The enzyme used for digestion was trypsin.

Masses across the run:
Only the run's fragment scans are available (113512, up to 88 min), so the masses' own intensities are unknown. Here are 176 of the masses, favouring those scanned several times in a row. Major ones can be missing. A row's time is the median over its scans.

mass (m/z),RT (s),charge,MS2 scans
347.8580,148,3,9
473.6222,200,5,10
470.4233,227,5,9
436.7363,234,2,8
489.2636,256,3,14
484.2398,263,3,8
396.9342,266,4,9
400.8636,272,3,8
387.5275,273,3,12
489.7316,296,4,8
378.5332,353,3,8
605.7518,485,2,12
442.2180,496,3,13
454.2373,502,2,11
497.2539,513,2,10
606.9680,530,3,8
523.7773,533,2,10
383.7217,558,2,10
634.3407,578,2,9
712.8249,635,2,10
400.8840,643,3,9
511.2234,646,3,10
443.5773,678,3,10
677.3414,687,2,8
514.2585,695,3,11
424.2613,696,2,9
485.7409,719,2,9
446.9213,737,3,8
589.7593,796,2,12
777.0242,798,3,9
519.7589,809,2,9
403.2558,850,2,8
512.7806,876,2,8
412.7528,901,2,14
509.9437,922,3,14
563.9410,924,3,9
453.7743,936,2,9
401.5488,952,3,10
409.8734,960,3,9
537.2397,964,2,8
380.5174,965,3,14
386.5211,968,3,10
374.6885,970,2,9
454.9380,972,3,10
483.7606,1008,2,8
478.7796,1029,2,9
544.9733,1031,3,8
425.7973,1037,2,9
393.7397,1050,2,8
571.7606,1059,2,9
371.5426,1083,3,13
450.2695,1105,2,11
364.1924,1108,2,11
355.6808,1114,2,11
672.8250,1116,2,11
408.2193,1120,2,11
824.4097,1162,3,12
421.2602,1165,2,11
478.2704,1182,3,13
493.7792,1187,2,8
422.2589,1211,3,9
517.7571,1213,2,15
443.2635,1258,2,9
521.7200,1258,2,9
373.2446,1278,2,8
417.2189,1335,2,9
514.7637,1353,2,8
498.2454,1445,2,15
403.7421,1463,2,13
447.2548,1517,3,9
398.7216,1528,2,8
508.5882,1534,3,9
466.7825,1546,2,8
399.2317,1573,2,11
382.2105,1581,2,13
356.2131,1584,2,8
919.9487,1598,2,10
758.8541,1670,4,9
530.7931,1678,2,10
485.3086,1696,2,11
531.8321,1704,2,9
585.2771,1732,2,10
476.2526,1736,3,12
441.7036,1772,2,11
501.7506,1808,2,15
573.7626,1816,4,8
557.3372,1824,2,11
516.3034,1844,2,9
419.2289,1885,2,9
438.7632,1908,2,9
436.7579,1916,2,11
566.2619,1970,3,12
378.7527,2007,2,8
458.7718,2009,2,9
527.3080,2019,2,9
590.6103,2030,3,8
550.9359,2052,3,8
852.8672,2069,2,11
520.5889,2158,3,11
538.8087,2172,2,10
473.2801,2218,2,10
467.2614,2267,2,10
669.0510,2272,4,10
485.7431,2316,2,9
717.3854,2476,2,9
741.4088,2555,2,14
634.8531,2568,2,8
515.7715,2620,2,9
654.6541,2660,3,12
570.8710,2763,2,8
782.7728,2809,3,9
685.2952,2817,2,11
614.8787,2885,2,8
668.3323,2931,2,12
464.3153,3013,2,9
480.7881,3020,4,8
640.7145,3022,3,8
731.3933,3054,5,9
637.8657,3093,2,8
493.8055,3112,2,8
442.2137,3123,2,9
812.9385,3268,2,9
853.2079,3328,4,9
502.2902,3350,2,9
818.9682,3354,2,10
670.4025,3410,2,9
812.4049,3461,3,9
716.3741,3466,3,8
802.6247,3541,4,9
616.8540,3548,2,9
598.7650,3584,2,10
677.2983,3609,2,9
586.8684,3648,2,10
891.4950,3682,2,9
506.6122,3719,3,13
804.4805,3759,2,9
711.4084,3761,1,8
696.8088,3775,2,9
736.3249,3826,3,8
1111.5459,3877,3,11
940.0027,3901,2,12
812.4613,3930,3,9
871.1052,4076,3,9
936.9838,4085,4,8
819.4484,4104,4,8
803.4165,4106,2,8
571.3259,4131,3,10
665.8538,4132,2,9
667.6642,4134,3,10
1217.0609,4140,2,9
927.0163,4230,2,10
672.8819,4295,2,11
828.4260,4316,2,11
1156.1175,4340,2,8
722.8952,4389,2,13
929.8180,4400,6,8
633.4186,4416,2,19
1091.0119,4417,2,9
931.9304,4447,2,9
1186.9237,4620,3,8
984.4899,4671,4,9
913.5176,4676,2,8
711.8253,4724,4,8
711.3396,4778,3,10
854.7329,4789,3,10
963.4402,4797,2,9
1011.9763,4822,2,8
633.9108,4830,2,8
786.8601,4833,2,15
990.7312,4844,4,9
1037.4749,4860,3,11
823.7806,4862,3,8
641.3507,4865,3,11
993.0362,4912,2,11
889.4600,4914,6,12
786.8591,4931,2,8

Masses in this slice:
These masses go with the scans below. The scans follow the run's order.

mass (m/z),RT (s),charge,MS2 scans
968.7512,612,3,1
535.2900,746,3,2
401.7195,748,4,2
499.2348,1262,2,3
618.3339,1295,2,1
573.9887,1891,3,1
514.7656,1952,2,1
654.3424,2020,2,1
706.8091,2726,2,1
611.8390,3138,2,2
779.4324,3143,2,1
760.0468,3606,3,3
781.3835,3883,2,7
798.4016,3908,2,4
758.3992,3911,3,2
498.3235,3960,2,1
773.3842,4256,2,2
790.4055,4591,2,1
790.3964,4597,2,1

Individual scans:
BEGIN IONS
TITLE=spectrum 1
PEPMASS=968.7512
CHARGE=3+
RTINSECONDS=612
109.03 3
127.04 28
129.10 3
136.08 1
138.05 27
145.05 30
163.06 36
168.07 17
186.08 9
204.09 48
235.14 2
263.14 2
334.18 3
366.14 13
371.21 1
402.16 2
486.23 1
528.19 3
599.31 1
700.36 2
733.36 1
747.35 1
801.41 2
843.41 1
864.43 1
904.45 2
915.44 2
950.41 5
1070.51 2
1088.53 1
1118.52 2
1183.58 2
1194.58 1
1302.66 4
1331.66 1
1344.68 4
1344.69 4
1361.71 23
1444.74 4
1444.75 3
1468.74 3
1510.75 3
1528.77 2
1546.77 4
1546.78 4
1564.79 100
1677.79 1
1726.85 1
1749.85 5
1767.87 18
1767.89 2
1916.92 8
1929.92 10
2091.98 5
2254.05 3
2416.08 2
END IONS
Peak labels:
y3 +HSK: 371.21
y4 +D: 486.23
y5 +L: 599.31
y6 +T: 700.36
y7 +T: 801.41
b2 +VY: 263.14
b3 +A: 334.18
a2: 235.14
HexNAc fragment: 138.05
HexNAc-2H2O: 168.07
HexNAc-H2O: 186.08
HexNAc: 204.09
HexHexNAc: 366.14
Hex2HexNAc: 528.19
Y0: 1361.71
Y1: 1564.79
Y2: 1767.87
Y3: 1929.92
Y4: 2091.98
Y5: 2254.05
imm(Y): 136.08
Hits: {"VYALN[Glycan:HexNAc2Hex7]TTLDHSK at M+2": 0.90}

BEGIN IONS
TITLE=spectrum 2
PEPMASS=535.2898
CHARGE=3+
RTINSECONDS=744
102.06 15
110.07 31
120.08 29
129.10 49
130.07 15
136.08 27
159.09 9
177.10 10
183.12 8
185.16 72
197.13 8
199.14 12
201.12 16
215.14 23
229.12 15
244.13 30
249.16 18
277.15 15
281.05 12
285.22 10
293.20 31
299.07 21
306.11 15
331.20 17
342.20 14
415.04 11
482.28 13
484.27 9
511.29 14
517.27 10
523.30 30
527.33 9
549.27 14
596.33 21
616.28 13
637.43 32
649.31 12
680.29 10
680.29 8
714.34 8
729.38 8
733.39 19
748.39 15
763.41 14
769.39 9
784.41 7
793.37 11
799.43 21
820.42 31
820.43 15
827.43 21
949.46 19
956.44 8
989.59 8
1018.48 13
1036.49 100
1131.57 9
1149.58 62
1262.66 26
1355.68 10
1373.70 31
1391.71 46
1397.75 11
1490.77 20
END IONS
Peak labels:
y5: 596.33
y6 +H: 733.39
y7 +S: 820.42
y8 +E: 949.46
y9 +S: 1036.49
y10 +L: 1149.58
y11 +L: 1262.66
y12 +E: 1391.71
y13 +V: 1490.77
b3 +IVE: 342.20
y9-H2O: 1018.48
y10-H2O: 1131.57
y12-H2O: 1373.70
imm(E): 102.06
imm(H): 110.07
Hits: {"IVELLSESHNAHVR": 0.99}

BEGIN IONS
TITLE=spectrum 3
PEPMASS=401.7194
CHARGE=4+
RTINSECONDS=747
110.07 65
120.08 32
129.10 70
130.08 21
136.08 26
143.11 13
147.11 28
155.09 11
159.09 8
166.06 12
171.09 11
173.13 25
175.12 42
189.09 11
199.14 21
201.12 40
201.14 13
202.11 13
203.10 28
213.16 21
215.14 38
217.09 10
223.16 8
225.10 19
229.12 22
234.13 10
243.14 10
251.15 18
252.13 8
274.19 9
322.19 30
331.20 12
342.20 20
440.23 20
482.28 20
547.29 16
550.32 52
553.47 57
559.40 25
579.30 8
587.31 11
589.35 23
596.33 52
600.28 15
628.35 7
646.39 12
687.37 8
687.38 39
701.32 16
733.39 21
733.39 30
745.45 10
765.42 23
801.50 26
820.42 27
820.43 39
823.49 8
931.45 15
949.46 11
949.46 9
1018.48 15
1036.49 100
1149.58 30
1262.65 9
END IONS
Same neutral mass as scan 2, in a different charge state and at about the same time. The peaks in common include scan 2's b3, y5, y6, y7, y8, y9, y10 and y11.
Peak labels:
y1 +R: 175.12
y2 +V: 274.19
y4 +AH: 482.28
y5 +N: 596.33
y6 +H: 733.39
y7 +S: 820.42
y8 +E: 949.46
y9 +S: 1036.49
y10 +L: 1149.58
y11 +L: 1262.65
b2 +IV: 213.16
b3 +E: 342.20
y5-NH3: 579.30
y8-H2O: 931.45
y9-H2O: 1018.48
imm(H): 110.07
Hits: {"IVELLSESHNAHVR": 0.99}

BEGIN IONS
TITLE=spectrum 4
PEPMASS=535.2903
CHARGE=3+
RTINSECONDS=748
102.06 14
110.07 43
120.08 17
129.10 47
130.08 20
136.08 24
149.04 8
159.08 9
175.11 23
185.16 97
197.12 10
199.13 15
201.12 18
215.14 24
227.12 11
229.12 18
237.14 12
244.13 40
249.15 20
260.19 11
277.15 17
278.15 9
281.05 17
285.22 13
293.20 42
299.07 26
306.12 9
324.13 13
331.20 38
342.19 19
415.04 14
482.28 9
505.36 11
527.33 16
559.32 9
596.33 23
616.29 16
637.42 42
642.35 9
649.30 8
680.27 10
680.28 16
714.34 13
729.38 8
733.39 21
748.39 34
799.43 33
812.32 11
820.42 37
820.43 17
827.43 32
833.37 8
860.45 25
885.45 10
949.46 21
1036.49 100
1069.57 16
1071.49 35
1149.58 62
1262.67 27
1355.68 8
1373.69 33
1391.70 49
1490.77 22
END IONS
Same neutral mass as scan 3, at another charge and at about the same time. Shared peaks include that scan's y4, y5, y6, y7, y8, y9, y10 and y11.
Peak labels:
y4: 482.28
y5 +N: 596.33
y6 +H: 733.39
y7 +S: 820.42
y8 +E: 949.46
y9 +S: 1036.49
y10 +L: 1149.58
y11 +L: 1262.67
y12 +E: 1391.70
y13 +V: 1490.77
y12-H2O: 1373.69
imm(E): 102.06
imm(H): 110.07
Hits: {"IVELLSESHNAHVR": 0.99}

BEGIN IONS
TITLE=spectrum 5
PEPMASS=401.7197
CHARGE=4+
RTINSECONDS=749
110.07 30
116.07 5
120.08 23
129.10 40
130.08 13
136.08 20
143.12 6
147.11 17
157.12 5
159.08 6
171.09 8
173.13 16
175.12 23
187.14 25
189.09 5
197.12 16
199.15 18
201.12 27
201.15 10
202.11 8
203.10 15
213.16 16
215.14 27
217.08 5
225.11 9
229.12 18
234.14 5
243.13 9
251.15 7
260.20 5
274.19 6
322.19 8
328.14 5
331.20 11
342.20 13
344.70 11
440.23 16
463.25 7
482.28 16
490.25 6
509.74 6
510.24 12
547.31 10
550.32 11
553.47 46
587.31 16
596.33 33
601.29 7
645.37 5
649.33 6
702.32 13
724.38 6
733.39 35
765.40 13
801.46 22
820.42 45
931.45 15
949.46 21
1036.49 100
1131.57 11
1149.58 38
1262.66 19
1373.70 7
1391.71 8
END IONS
The same neutral mass as scan 4, at another charge and at about the same time. Shared peaks include scan 4's y5, y6, y7, y8, y9, y10, y11 and y12.
Peak labels:
y1 +R: 175.12
y2 +V: 274.19
y4 +AH: 482.28
y5 +N: 596.33
y6 +H: 733.39
y7 +S: 820.42
y8 +E: 949.46
y9 +S: 1036.49
y10 +L: 1149.58
y11 +L: 1262.66
y12 +E: 1391.71
b2 +IV: 213.16
b3 +E: 342.20
y8-H2O: 931.45
y9-H2O++: 509.74
y9-NH3++: 510.24
y10-H2O: 1131.57
y12-H2O: 1373.70
LS internal: 201.12
EL-CO internal: 215.14
VE internal: 229.12
EL internal: 243.13
imm(H): 110.07
Hits: {"IVELLSESHNAHVR": 0.99}

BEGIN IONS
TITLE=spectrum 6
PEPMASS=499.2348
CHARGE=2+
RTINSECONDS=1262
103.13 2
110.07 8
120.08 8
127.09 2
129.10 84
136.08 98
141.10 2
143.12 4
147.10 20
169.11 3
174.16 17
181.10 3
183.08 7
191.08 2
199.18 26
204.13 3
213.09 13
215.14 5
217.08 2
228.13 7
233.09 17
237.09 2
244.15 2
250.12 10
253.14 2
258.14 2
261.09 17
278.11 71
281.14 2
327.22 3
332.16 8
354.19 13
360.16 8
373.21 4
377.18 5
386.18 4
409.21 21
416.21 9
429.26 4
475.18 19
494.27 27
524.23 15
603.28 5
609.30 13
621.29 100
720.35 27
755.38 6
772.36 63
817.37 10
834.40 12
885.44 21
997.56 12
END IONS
Peak labels:
y3 +FDK: 409.21
y4 +D: 524.23
y5 +P: 621.29
y6 +V: 720.35
y7 +N: 834.40
b2 +YN: 278.11
b3 +V: 377.18
y1-H2O: 129.10
y5-H2O: 603.28
y7-NH3: 817.37
b2-NH3: 261.09
b3-NH3: 360.16
a2: 250.12
PD internal: 213.09
PDFD internal: 475.18
imm(F): 120.08
imm(Y): 136.08
Hits: {"YNVPDFDK": 0.99}

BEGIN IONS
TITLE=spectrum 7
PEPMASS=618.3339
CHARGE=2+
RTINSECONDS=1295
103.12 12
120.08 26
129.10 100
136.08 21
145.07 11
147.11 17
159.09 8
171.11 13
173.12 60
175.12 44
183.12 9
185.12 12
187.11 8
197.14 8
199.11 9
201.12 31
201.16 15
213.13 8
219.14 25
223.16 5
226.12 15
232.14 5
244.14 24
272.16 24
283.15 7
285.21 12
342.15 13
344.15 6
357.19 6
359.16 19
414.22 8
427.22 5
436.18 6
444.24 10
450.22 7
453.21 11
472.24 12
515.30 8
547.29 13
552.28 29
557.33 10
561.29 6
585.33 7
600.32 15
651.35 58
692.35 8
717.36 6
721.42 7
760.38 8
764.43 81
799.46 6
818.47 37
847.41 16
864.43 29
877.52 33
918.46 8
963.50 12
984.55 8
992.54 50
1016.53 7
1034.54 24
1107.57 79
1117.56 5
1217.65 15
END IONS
Peak labels:
y1 +R: 175.12
y3 +YD: 453.21
y4 +V: 552.28
y5 +V: 651.35
y6 +L: 764.43
y7 +I: 877.52
y8 +D: 992.54
y9 +D: 1107.57
b3 +KDD: 359.16
b4 +I: 472.24
b5 +L: 585.33
y3-NH3: 436.18
b2-H2O: 226.12
DDI internal: 344.15
imm(Y): 136.08
Hits: {"KDDILVVYDR": 0.99}

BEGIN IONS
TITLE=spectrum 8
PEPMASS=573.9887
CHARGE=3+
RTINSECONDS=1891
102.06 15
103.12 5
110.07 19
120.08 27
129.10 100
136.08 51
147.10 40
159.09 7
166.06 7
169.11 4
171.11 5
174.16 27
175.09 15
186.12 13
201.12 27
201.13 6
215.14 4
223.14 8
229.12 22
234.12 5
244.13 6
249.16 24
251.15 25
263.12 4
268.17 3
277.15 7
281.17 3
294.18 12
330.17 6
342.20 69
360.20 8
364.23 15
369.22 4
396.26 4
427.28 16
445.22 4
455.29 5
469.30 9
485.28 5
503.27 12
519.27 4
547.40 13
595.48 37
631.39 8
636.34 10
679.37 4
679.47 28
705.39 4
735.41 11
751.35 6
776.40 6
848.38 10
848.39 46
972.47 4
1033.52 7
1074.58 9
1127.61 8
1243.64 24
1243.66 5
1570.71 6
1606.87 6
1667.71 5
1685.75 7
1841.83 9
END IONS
Peak labels:
y3 +GQR: 360.20
y7: 848.39
y11: 1243.64
y13++ +IL: 735.41
y14 +H: 1606.87
b2 +LH: 251.15
b3 +I: 364.23
PLG internal: 268.17
PLGK internal: 396.26
imm(E): 102.06
imm(H): 110.07
imm(F): 120.08
Hits: {"LHILPLGKPEFN[Deamidated]GQR": 0.90}

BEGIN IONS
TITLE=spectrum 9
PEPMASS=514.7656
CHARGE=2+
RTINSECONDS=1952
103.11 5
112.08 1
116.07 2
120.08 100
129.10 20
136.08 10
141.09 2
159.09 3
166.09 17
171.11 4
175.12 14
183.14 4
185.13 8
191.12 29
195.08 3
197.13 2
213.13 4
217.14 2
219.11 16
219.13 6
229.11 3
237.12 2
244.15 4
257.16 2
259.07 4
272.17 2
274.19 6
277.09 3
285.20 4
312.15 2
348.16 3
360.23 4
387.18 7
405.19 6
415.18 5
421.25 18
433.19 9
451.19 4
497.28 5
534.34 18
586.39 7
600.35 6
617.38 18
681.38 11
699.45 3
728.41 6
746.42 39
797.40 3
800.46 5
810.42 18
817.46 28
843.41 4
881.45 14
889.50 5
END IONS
Peak labels:
y1 +R: 175.12
y2 +V: 274.19
y4 +IF: 534.34
y5 +M[Oxidation]: 681.38
y6 +E: 810.42
y7 +A: 881.45
b2 +FA: 219.11
b3 +E: 348.16
y2-NH3: 257.16
y5-CH4SO: 617.38
y6-CH4SO: 746.42
y7-CH4SO: 817.46
a2: 191.12
EM[Oxidation]-H2O internal: 259.07
EM[Oxidation] internal: 277.09
IFV internal: 360.23
imm(F): 120.08
Hits: {"FAEM[Oxidation]IFVR": 0.99}

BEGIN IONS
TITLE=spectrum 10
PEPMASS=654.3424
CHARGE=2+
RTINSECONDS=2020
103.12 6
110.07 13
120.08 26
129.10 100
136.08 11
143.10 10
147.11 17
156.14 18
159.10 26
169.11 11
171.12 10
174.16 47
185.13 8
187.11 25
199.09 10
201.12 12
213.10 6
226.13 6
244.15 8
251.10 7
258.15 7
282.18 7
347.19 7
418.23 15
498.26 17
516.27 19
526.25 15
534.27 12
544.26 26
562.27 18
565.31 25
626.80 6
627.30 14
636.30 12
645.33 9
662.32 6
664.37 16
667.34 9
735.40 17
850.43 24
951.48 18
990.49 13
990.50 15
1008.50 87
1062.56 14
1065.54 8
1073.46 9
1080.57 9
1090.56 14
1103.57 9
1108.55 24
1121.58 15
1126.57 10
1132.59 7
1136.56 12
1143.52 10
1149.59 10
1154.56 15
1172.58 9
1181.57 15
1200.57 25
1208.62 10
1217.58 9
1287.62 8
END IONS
Peak labels:
y3 +AEK: 347.19
y4 +A: 418.23
y6 +VF: 664.37
y7 +A: 735.40
y8 +D: 850.43
y9 +T: 951.48
y10 +G: 1008.50
y11 +I: 1121.58
y12 +S: 1208.62
b2 +VS: 187.11
y1-H2O: 129.10
y2-H2O: 258.15
y10-H2O: 990.49
y11-H2O: 1103.57
b3-H2O: 282.18
imm(F): 120.08
Hits: {"VSIGTDAVFAAEK": 0.90}

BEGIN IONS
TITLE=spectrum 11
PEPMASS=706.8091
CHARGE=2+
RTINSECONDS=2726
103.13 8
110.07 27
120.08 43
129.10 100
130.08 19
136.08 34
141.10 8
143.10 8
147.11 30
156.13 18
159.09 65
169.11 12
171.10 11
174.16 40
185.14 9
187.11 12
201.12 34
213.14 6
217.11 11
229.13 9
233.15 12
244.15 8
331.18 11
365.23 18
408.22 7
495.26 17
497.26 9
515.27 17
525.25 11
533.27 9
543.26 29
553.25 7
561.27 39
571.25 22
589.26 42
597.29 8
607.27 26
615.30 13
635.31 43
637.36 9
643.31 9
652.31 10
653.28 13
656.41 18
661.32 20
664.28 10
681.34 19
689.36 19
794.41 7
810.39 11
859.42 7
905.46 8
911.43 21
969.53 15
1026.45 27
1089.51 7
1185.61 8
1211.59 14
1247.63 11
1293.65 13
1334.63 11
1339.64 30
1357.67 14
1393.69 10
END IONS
Peak labels:
y3 +NFK: 408.22
y4 +S: 495.26
y5 +W: 681.34
y6 +E: 810.39
y7 +T: 911.43
y8 +D: 1026.45
imm(F): 120.08
imm(W): 159.09
Hits: {"EAWDTEWSNFK": 0.99}

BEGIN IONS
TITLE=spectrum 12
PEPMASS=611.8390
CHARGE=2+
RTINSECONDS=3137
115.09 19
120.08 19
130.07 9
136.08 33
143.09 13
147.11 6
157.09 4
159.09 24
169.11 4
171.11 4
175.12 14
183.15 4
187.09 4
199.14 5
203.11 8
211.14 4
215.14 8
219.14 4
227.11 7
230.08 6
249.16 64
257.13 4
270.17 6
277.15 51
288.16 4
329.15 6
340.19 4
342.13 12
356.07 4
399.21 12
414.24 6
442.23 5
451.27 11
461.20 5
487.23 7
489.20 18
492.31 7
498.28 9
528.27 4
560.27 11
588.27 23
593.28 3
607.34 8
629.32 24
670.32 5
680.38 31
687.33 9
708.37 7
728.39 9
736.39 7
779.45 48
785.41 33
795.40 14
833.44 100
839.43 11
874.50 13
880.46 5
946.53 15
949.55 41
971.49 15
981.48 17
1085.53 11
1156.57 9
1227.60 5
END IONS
Peak labels:
y1 +K: 147.11
y5: 607.34
y6 +E: 736.39
y7 +P: 833.44
y8 +I: 946.53
b2 +YL: 277.15
a2: 249.16
IPE internal: 340.19
PED internal: 342.13
PEDF internal: 489.20
PEDFV internal: 588.27
PEDFVV internal: 687.33
imm(F): 120.08
imm(Y): 136.08
Hits: {"YLIPEDFVVK": 0.99}

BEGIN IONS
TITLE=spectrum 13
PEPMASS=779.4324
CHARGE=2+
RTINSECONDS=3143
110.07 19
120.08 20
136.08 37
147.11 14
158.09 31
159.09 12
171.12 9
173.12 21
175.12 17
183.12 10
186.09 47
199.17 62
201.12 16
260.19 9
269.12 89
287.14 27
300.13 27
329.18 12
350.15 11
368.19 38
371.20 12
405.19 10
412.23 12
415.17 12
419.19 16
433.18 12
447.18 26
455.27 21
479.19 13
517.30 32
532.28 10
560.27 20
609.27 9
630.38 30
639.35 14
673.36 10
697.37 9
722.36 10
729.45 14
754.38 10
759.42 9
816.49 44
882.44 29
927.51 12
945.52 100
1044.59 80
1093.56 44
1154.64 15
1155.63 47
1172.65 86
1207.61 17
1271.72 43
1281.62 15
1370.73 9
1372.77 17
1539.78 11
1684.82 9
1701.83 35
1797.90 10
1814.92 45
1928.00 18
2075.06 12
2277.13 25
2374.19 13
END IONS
Peak labels:
y4: 517.30
y5 +I: 630.38
y6 +V: 729.45
y7 +S: 816.49
y8 +E: 945.52
y9 +V: 1044.59
y10 +Q: 1172.65
y11 +V: 1271.72
y12 +T: 1372.77
b3 +NAT: 287.14
y8-H2O: 927.51
y10-H2O: 1154.64
y10-NH3: 1155.63
b3-H2O: 269.12
b4-H2O: 368.19
a2: 158.09
TV internal: 201.12
TVQ internal: 329.18
Hits: {"NATVQVESVIEQLK": 0.90}

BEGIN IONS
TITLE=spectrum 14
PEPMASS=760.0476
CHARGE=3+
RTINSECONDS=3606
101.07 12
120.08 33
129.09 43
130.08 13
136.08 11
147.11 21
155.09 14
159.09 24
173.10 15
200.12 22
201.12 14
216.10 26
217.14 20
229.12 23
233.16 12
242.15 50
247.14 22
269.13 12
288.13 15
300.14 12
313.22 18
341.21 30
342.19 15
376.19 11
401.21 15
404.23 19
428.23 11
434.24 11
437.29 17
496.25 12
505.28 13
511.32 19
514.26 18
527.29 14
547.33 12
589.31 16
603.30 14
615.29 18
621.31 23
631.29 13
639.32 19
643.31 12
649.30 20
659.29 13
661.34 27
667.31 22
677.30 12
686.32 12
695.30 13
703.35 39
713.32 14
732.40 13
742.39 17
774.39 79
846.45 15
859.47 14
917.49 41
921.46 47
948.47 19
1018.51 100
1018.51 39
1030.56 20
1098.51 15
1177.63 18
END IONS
Peak labels:
y1 +K: 147.11
y3 +WA: 404.23
y5 +NA: 589.31
y6 +N: 703.35
y7 +A: 774.39
y8 +F: 921.46
y9 +P: 1018.51
b6: 514.26
b7 +F: 661.34
b9 +VV: 859.47
y2-NH3: 201.12
y6-NH3: 686.32
y11-H2O++: 615.29
b4-H2O: 269.13
b6-H2O: 496.25
b8-H2O: 742.39
a2: 101.07
imm(F): 120.08
imm(W): 159.09
Hits: {"AGASQVFVVTADNPFANNAWAK": 0.90}

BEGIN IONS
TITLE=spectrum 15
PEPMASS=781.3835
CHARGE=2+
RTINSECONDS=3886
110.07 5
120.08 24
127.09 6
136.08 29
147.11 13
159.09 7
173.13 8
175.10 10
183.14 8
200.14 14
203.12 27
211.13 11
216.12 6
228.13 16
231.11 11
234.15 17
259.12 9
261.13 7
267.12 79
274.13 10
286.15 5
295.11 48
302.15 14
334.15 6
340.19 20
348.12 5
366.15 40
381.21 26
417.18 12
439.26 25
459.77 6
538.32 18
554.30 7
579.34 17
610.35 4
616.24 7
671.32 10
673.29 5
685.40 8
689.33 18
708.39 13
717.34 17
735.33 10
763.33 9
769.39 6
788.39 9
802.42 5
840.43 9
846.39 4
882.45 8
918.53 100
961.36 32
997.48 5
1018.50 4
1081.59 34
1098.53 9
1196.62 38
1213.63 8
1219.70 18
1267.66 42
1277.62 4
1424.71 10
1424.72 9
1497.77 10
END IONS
Peak labels:
y1 +K: 147.11
y2 +S: 234.15
y3 +F: 381.21
y6 +EVV: 708.39
y8 +PL: 918.53
y8++: 459.77
y9 +Y: 1081.59
y10 +D: 1196.62
y11 +A: 1267.66
b2 +M[Oxidation]F: 295.11
b3 +A: 366.15
b2-CH4SO: 231.11
b3-CH4SO: 302.15
b4-CH4SO: 417.18
a2: 267.12
PLE internal: 340.19
PLEV internal: 439.26
PLEVV internal: 538.32
imm(F): 120.08
imm(Y): 136.08
Hits: {"M[Oxidation]FADYPLEVVFSK": 0.99}

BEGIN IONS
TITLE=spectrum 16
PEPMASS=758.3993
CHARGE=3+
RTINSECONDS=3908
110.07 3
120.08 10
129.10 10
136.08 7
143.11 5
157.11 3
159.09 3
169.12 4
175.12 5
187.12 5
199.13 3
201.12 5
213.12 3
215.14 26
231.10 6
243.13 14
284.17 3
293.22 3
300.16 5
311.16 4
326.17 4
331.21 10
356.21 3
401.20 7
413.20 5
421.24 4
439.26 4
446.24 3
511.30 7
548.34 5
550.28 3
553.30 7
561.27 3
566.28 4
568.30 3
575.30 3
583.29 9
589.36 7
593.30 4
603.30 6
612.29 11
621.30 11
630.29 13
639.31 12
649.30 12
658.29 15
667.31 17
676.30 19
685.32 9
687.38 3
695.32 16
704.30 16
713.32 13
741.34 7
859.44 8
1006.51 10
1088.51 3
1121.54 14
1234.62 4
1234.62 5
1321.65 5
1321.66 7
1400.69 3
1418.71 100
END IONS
Peak labels:
y1 +R: 175.12
y3 +GV: 331.21
y4 +D: 446.24
y5 +H: 583.29
y7 +YL: 859.44
y8 +F: 1006.51
y9 +D: 1121.54
y9++: 561.27
y10 +I: 1234.62
y11 +S: 1321.65
y12 +P: 1418.71
b2 +EI: 243.13
b3 +L: 356.21
y1-H2O: 157.11
y12-H2O: 1400.69
b4-H2O: 439.26
b5-H2O: 568.30
a2: 215.14
TE internal: 231.10
EVA internal: 300.16
TEVA internal: 401.20
PSID internal: 413.20
imm(H): 110.07
imm(F): 120.08
imm(Y): 136.08
Hits: {"EILTEVAVPSIDFYLHDGVR": 0.99}

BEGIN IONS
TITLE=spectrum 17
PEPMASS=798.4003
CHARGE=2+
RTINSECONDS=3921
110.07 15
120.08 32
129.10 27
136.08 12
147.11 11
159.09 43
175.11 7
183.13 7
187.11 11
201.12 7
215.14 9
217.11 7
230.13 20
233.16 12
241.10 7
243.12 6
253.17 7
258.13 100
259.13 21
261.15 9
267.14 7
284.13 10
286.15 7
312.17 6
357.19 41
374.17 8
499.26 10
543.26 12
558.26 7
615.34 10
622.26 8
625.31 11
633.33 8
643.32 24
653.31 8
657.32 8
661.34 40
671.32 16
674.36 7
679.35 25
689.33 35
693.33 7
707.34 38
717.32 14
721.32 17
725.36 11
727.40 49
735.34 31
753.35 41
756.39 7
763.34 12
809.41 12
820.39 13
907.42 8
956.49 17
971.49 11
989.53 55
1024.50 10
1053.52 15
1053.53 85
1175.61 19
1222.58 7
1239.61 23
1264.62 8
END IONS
Peak labels:
y1 +K: 147.11
y7: 809.41
y8 +F: 956.49
y9 +P: 1053.53
y10 +W: 1239.61
b2 +WA: 258.13
b3 +V: 357.19
b4 +W: 543.26
y1-H2O: 129.10
y2-NH3: 217.11
y9-CH4SO: 989.53
y10-CH4SO: 1175.61
y10-NH3: 1222.58
y11-NH3++: 661.34
a2: 230.13
PFE internal: 374.17
PFETM[Oxidation] internal: 622.26
PFETM[Oxidation]V internal: 721.32
imm(F): 120.08
imm(W): 159.09
Hits: {"WAVWPFETM[Oxidation]VVSK": 0.99}

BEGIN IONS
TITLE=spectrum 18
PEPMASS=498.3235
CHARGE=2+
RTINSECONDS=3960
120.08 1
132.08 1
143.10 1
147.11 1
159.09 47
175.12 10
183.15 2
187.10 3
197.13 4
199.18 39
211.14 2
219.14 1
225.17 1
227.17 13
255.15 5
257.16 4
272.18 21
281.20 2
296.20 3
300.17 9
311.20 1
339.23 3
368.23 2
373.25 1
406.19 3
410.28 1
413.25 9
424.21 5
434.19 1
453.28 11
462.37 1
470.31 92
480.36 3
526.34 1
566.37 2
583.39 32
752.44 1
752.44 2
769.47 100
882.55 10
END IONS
Peak labels:
y1 +R: 175.12
y3 +VV: 373.25
y4 +P: 470.31
y5 +I: 583.39
y6 +W: 769.47
y7 +L: 882.55
b2 +LL: 227.17
b3 +W: 413.25
b4 +I: 526.34
y2-NH3: 257.16
y4-NH3: 453.28
y5-NH3: 566.37
y6-NH3: 752.44
a2: 199.18
PV internal: 197.13
IP internal: 211.14
LW-CO internal: 272.18
PVV internal: 296.20
LW internal: 300.17
imm(W): 159.09
Hits: {"LLWIPVVR": 0.99}

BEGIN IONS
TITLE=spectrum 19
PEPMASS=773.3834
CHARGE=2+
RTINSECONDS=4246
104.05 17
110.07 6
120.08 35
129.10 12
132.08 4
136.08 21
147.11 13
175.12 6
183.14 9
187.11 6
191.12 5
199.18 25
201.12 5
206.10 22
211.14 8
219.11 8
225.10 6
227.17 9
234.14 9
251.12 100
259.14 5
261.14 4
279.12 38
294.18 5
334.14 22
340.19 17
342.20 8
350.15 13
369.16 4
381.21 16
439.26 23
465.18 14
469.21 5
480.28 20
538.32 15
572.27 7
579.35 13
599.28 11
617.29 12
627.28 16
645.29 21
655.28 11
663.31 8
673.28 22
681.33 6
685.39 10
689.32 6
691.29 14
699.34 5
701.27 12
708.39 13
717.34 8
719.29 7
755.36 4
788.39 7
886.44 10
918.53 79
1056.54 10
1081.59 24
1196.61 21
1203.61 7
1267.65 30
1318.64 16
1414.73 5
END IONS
Relative to scan 15, this peptide measures about 16.00 Da lighter. The peaks in common include that scan's y2, y3, y6, y8, y9, y10 and y11. Shifted by that mass: that scan's b2 to 279.12, b3 to 350.15.
Peak labels:
y2 +SK: 234.14
y3 +F: 381.21
y4 +V: 480.28
y5 +V: 579.35
y6 +E: 708.39
y8 +PL: 918.53
y9 +Y: 1081.59
y10 +D: 1196.61
y11 +A: 1267.65
y12 +F: 1414.73
b2 +MF: 279.12
b3 +A: 350.15
b4 +D: 465.18
y1-H2O: 129.10
a2: 251.12
FA-CO internal: 191.12
PL internal: 211.14
FA internal: 219.11
FAD internal: 334.14
PLE internal: 340.19
LEV internal: 342.20
PLEV internal: 439.26
PLEVV internal: 538.32
PLEVVF internal: 685.39
imm(M): 104.05
imm(F): 120.08
imm(Y): 136.08
Hits: {"MFADYPLEVVFSK": 0.99}

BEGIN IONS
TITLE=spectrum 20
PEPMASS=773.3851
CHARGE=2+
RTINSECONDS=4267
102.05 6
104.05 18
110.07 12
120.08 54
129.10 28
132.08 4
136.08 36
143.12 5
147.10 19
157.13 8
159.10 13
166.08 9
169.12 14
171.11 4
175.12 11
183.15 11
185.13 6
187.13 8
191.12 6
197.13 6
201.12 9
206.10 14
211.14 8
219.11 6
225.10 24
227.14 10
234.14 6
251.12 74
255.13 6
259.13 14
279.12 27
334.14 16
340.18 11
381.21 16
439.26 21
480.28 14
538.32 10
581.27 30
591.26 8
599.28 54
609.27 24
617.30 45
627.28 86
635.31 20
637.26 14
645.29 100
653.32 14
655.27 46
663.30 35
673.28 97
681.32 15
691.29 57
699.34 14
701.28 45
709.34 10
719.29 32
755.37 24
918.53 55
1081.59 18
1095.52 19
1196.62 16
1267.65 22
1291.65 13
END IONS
Same precursor as scan 19 and at about the same time. Shared peaks include that scan's b2, y2, y3, y4, y8, y9, y10 and y11.
Peak labels:
y2 +SK: 234.14
y3 +F: 381.21
y4 +V: 480.28
y8: 918.53
y9 +Y: 1081.59
y10 +D: 1196.62
y11 +A: 1267.65
b2 +MF: 279.12
y12-NH3++: 699.34
a2: 251.12
FAD internal: 334.14
PLE internal: 340.18
PLEV internal: 439.26
PLEVV internal: 538.32
imm(M): 104.05
imm(F): 120.08
imm(Y): 136.08
Hits: {"MFADYPLEVVFSK": 0.99}

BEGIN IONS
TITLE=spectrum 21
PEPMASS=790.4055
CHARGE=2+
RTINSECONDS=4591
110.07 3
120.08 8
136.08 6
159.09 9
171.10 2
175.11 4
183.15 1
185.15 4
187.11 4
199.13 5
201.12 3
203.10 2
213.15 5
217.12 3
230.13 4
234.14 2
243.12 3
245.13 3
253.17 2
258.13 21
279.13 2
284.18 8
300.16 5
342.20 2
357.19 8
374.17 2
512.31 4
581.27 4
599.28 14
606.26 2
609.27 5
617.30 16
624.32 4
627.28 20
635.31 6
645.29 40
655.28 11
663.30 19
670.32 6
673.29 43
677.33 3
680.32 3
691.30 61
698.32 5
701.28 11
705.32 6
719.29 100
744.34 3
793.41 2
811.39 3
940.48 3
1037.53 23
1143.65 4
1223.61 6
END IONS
Against scan 17, this peptide measures about 15.99 Da lighter. The peaks in common include that scan's b2 and b3. Shifted by that mass: scan 17's y7 to 793.41, y8 to 940.48, y9 to 1037.53, y10 to 1223.61.
Peak labels:
y2 +SK: 234.14
y7: 793.41
y8 +F: 940.48
y9 +P: 1037.53
y10 +W: 1223.61
b2 +WA: 258.13
b3 +V: 357.19
y2-NH3: 217.12
a2: 230.13
imm(F): 120.08
imm(W): 159.09
Hits: {"WAVWPFETMVVSK": 0.99}

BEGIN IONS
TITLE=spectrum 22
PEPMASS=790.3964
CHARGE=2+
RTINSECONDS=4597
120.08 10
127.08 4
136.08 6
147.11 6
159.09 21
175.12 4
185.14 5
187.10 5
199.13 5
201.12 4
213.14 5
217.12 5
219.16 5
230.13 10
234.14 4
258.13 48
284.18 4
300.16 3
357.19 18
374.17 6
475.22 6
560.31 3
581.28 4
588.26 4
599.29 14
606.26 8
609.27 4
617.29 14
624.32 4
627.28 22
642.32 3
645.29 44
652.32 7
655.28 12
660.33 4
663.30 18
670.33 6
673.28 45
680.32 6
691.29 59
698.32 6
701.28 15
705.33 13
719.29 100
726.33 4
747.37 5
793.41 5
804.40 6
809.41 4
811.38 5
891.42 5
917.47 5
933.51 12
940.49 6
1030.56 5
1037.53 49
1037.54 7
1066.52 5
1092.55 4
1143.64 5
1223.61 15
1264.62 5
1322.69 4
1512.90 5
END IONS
The same precursor as scan 21 and at about the same time. Shared peaks include that scan's b2, b3, y2, y7, y8, y9 and y10.
Peak labels:
y1 +K: 147.11
y2 +S: 234.14
y7: 793.41
y8 +F: 940.49
y9 +P: 1037.53
y10 +W: 1223.61
y11 +V: 1322.69
b2 +WA: 258.13
b3 +V: 357.19
a2: 230.13
PFE internal: 374.17
PFETM internal: 606.26
PFETMV internal: 705.33
imm(F): 120.08
imm(W): 159.09
Hits: {"WAVWPFETMVVSK": 0.90}

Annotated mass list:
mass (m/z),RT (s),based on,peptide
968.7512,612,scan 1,VYALN[Glycan:HexNAc2Hex7]TTLDHSK at M+2
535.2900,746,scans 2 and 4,IVELLSESHNAHVR
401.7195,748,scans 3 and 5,IVELLSESHNAHVR
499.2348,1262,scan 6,YNVPDFDK
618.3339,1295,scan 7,KDDILVVYDR
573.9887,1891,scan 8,LHILPLGKPEFN[Deamidated]GQR
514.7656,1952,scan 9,FAEM[Oxidation]IFVR
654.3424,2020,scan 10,VSIGTDAVFAAEK
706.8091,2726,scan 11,EAWDTEWSNFK
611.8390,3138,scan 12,YLIPEDFVVK
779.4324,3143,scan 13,NATVQVESVIEQLK
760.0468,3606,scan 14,AGASQVFVVTADNPFANNAWAK
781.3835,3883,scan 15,M[Oxidation]FADYPLEVVFSK
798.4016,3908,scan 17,WAVWPFETM[Oxidation]VVSK
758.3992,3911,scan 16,EILTEVAVPSIDFYLHDGVR
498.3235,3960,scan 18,LLWIPVVR
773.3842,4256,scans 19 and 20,MFADYPLEVVFSK
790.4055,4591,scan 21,WAVWPFETMVVSK
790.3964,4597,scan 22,WAVWPFETMVVSK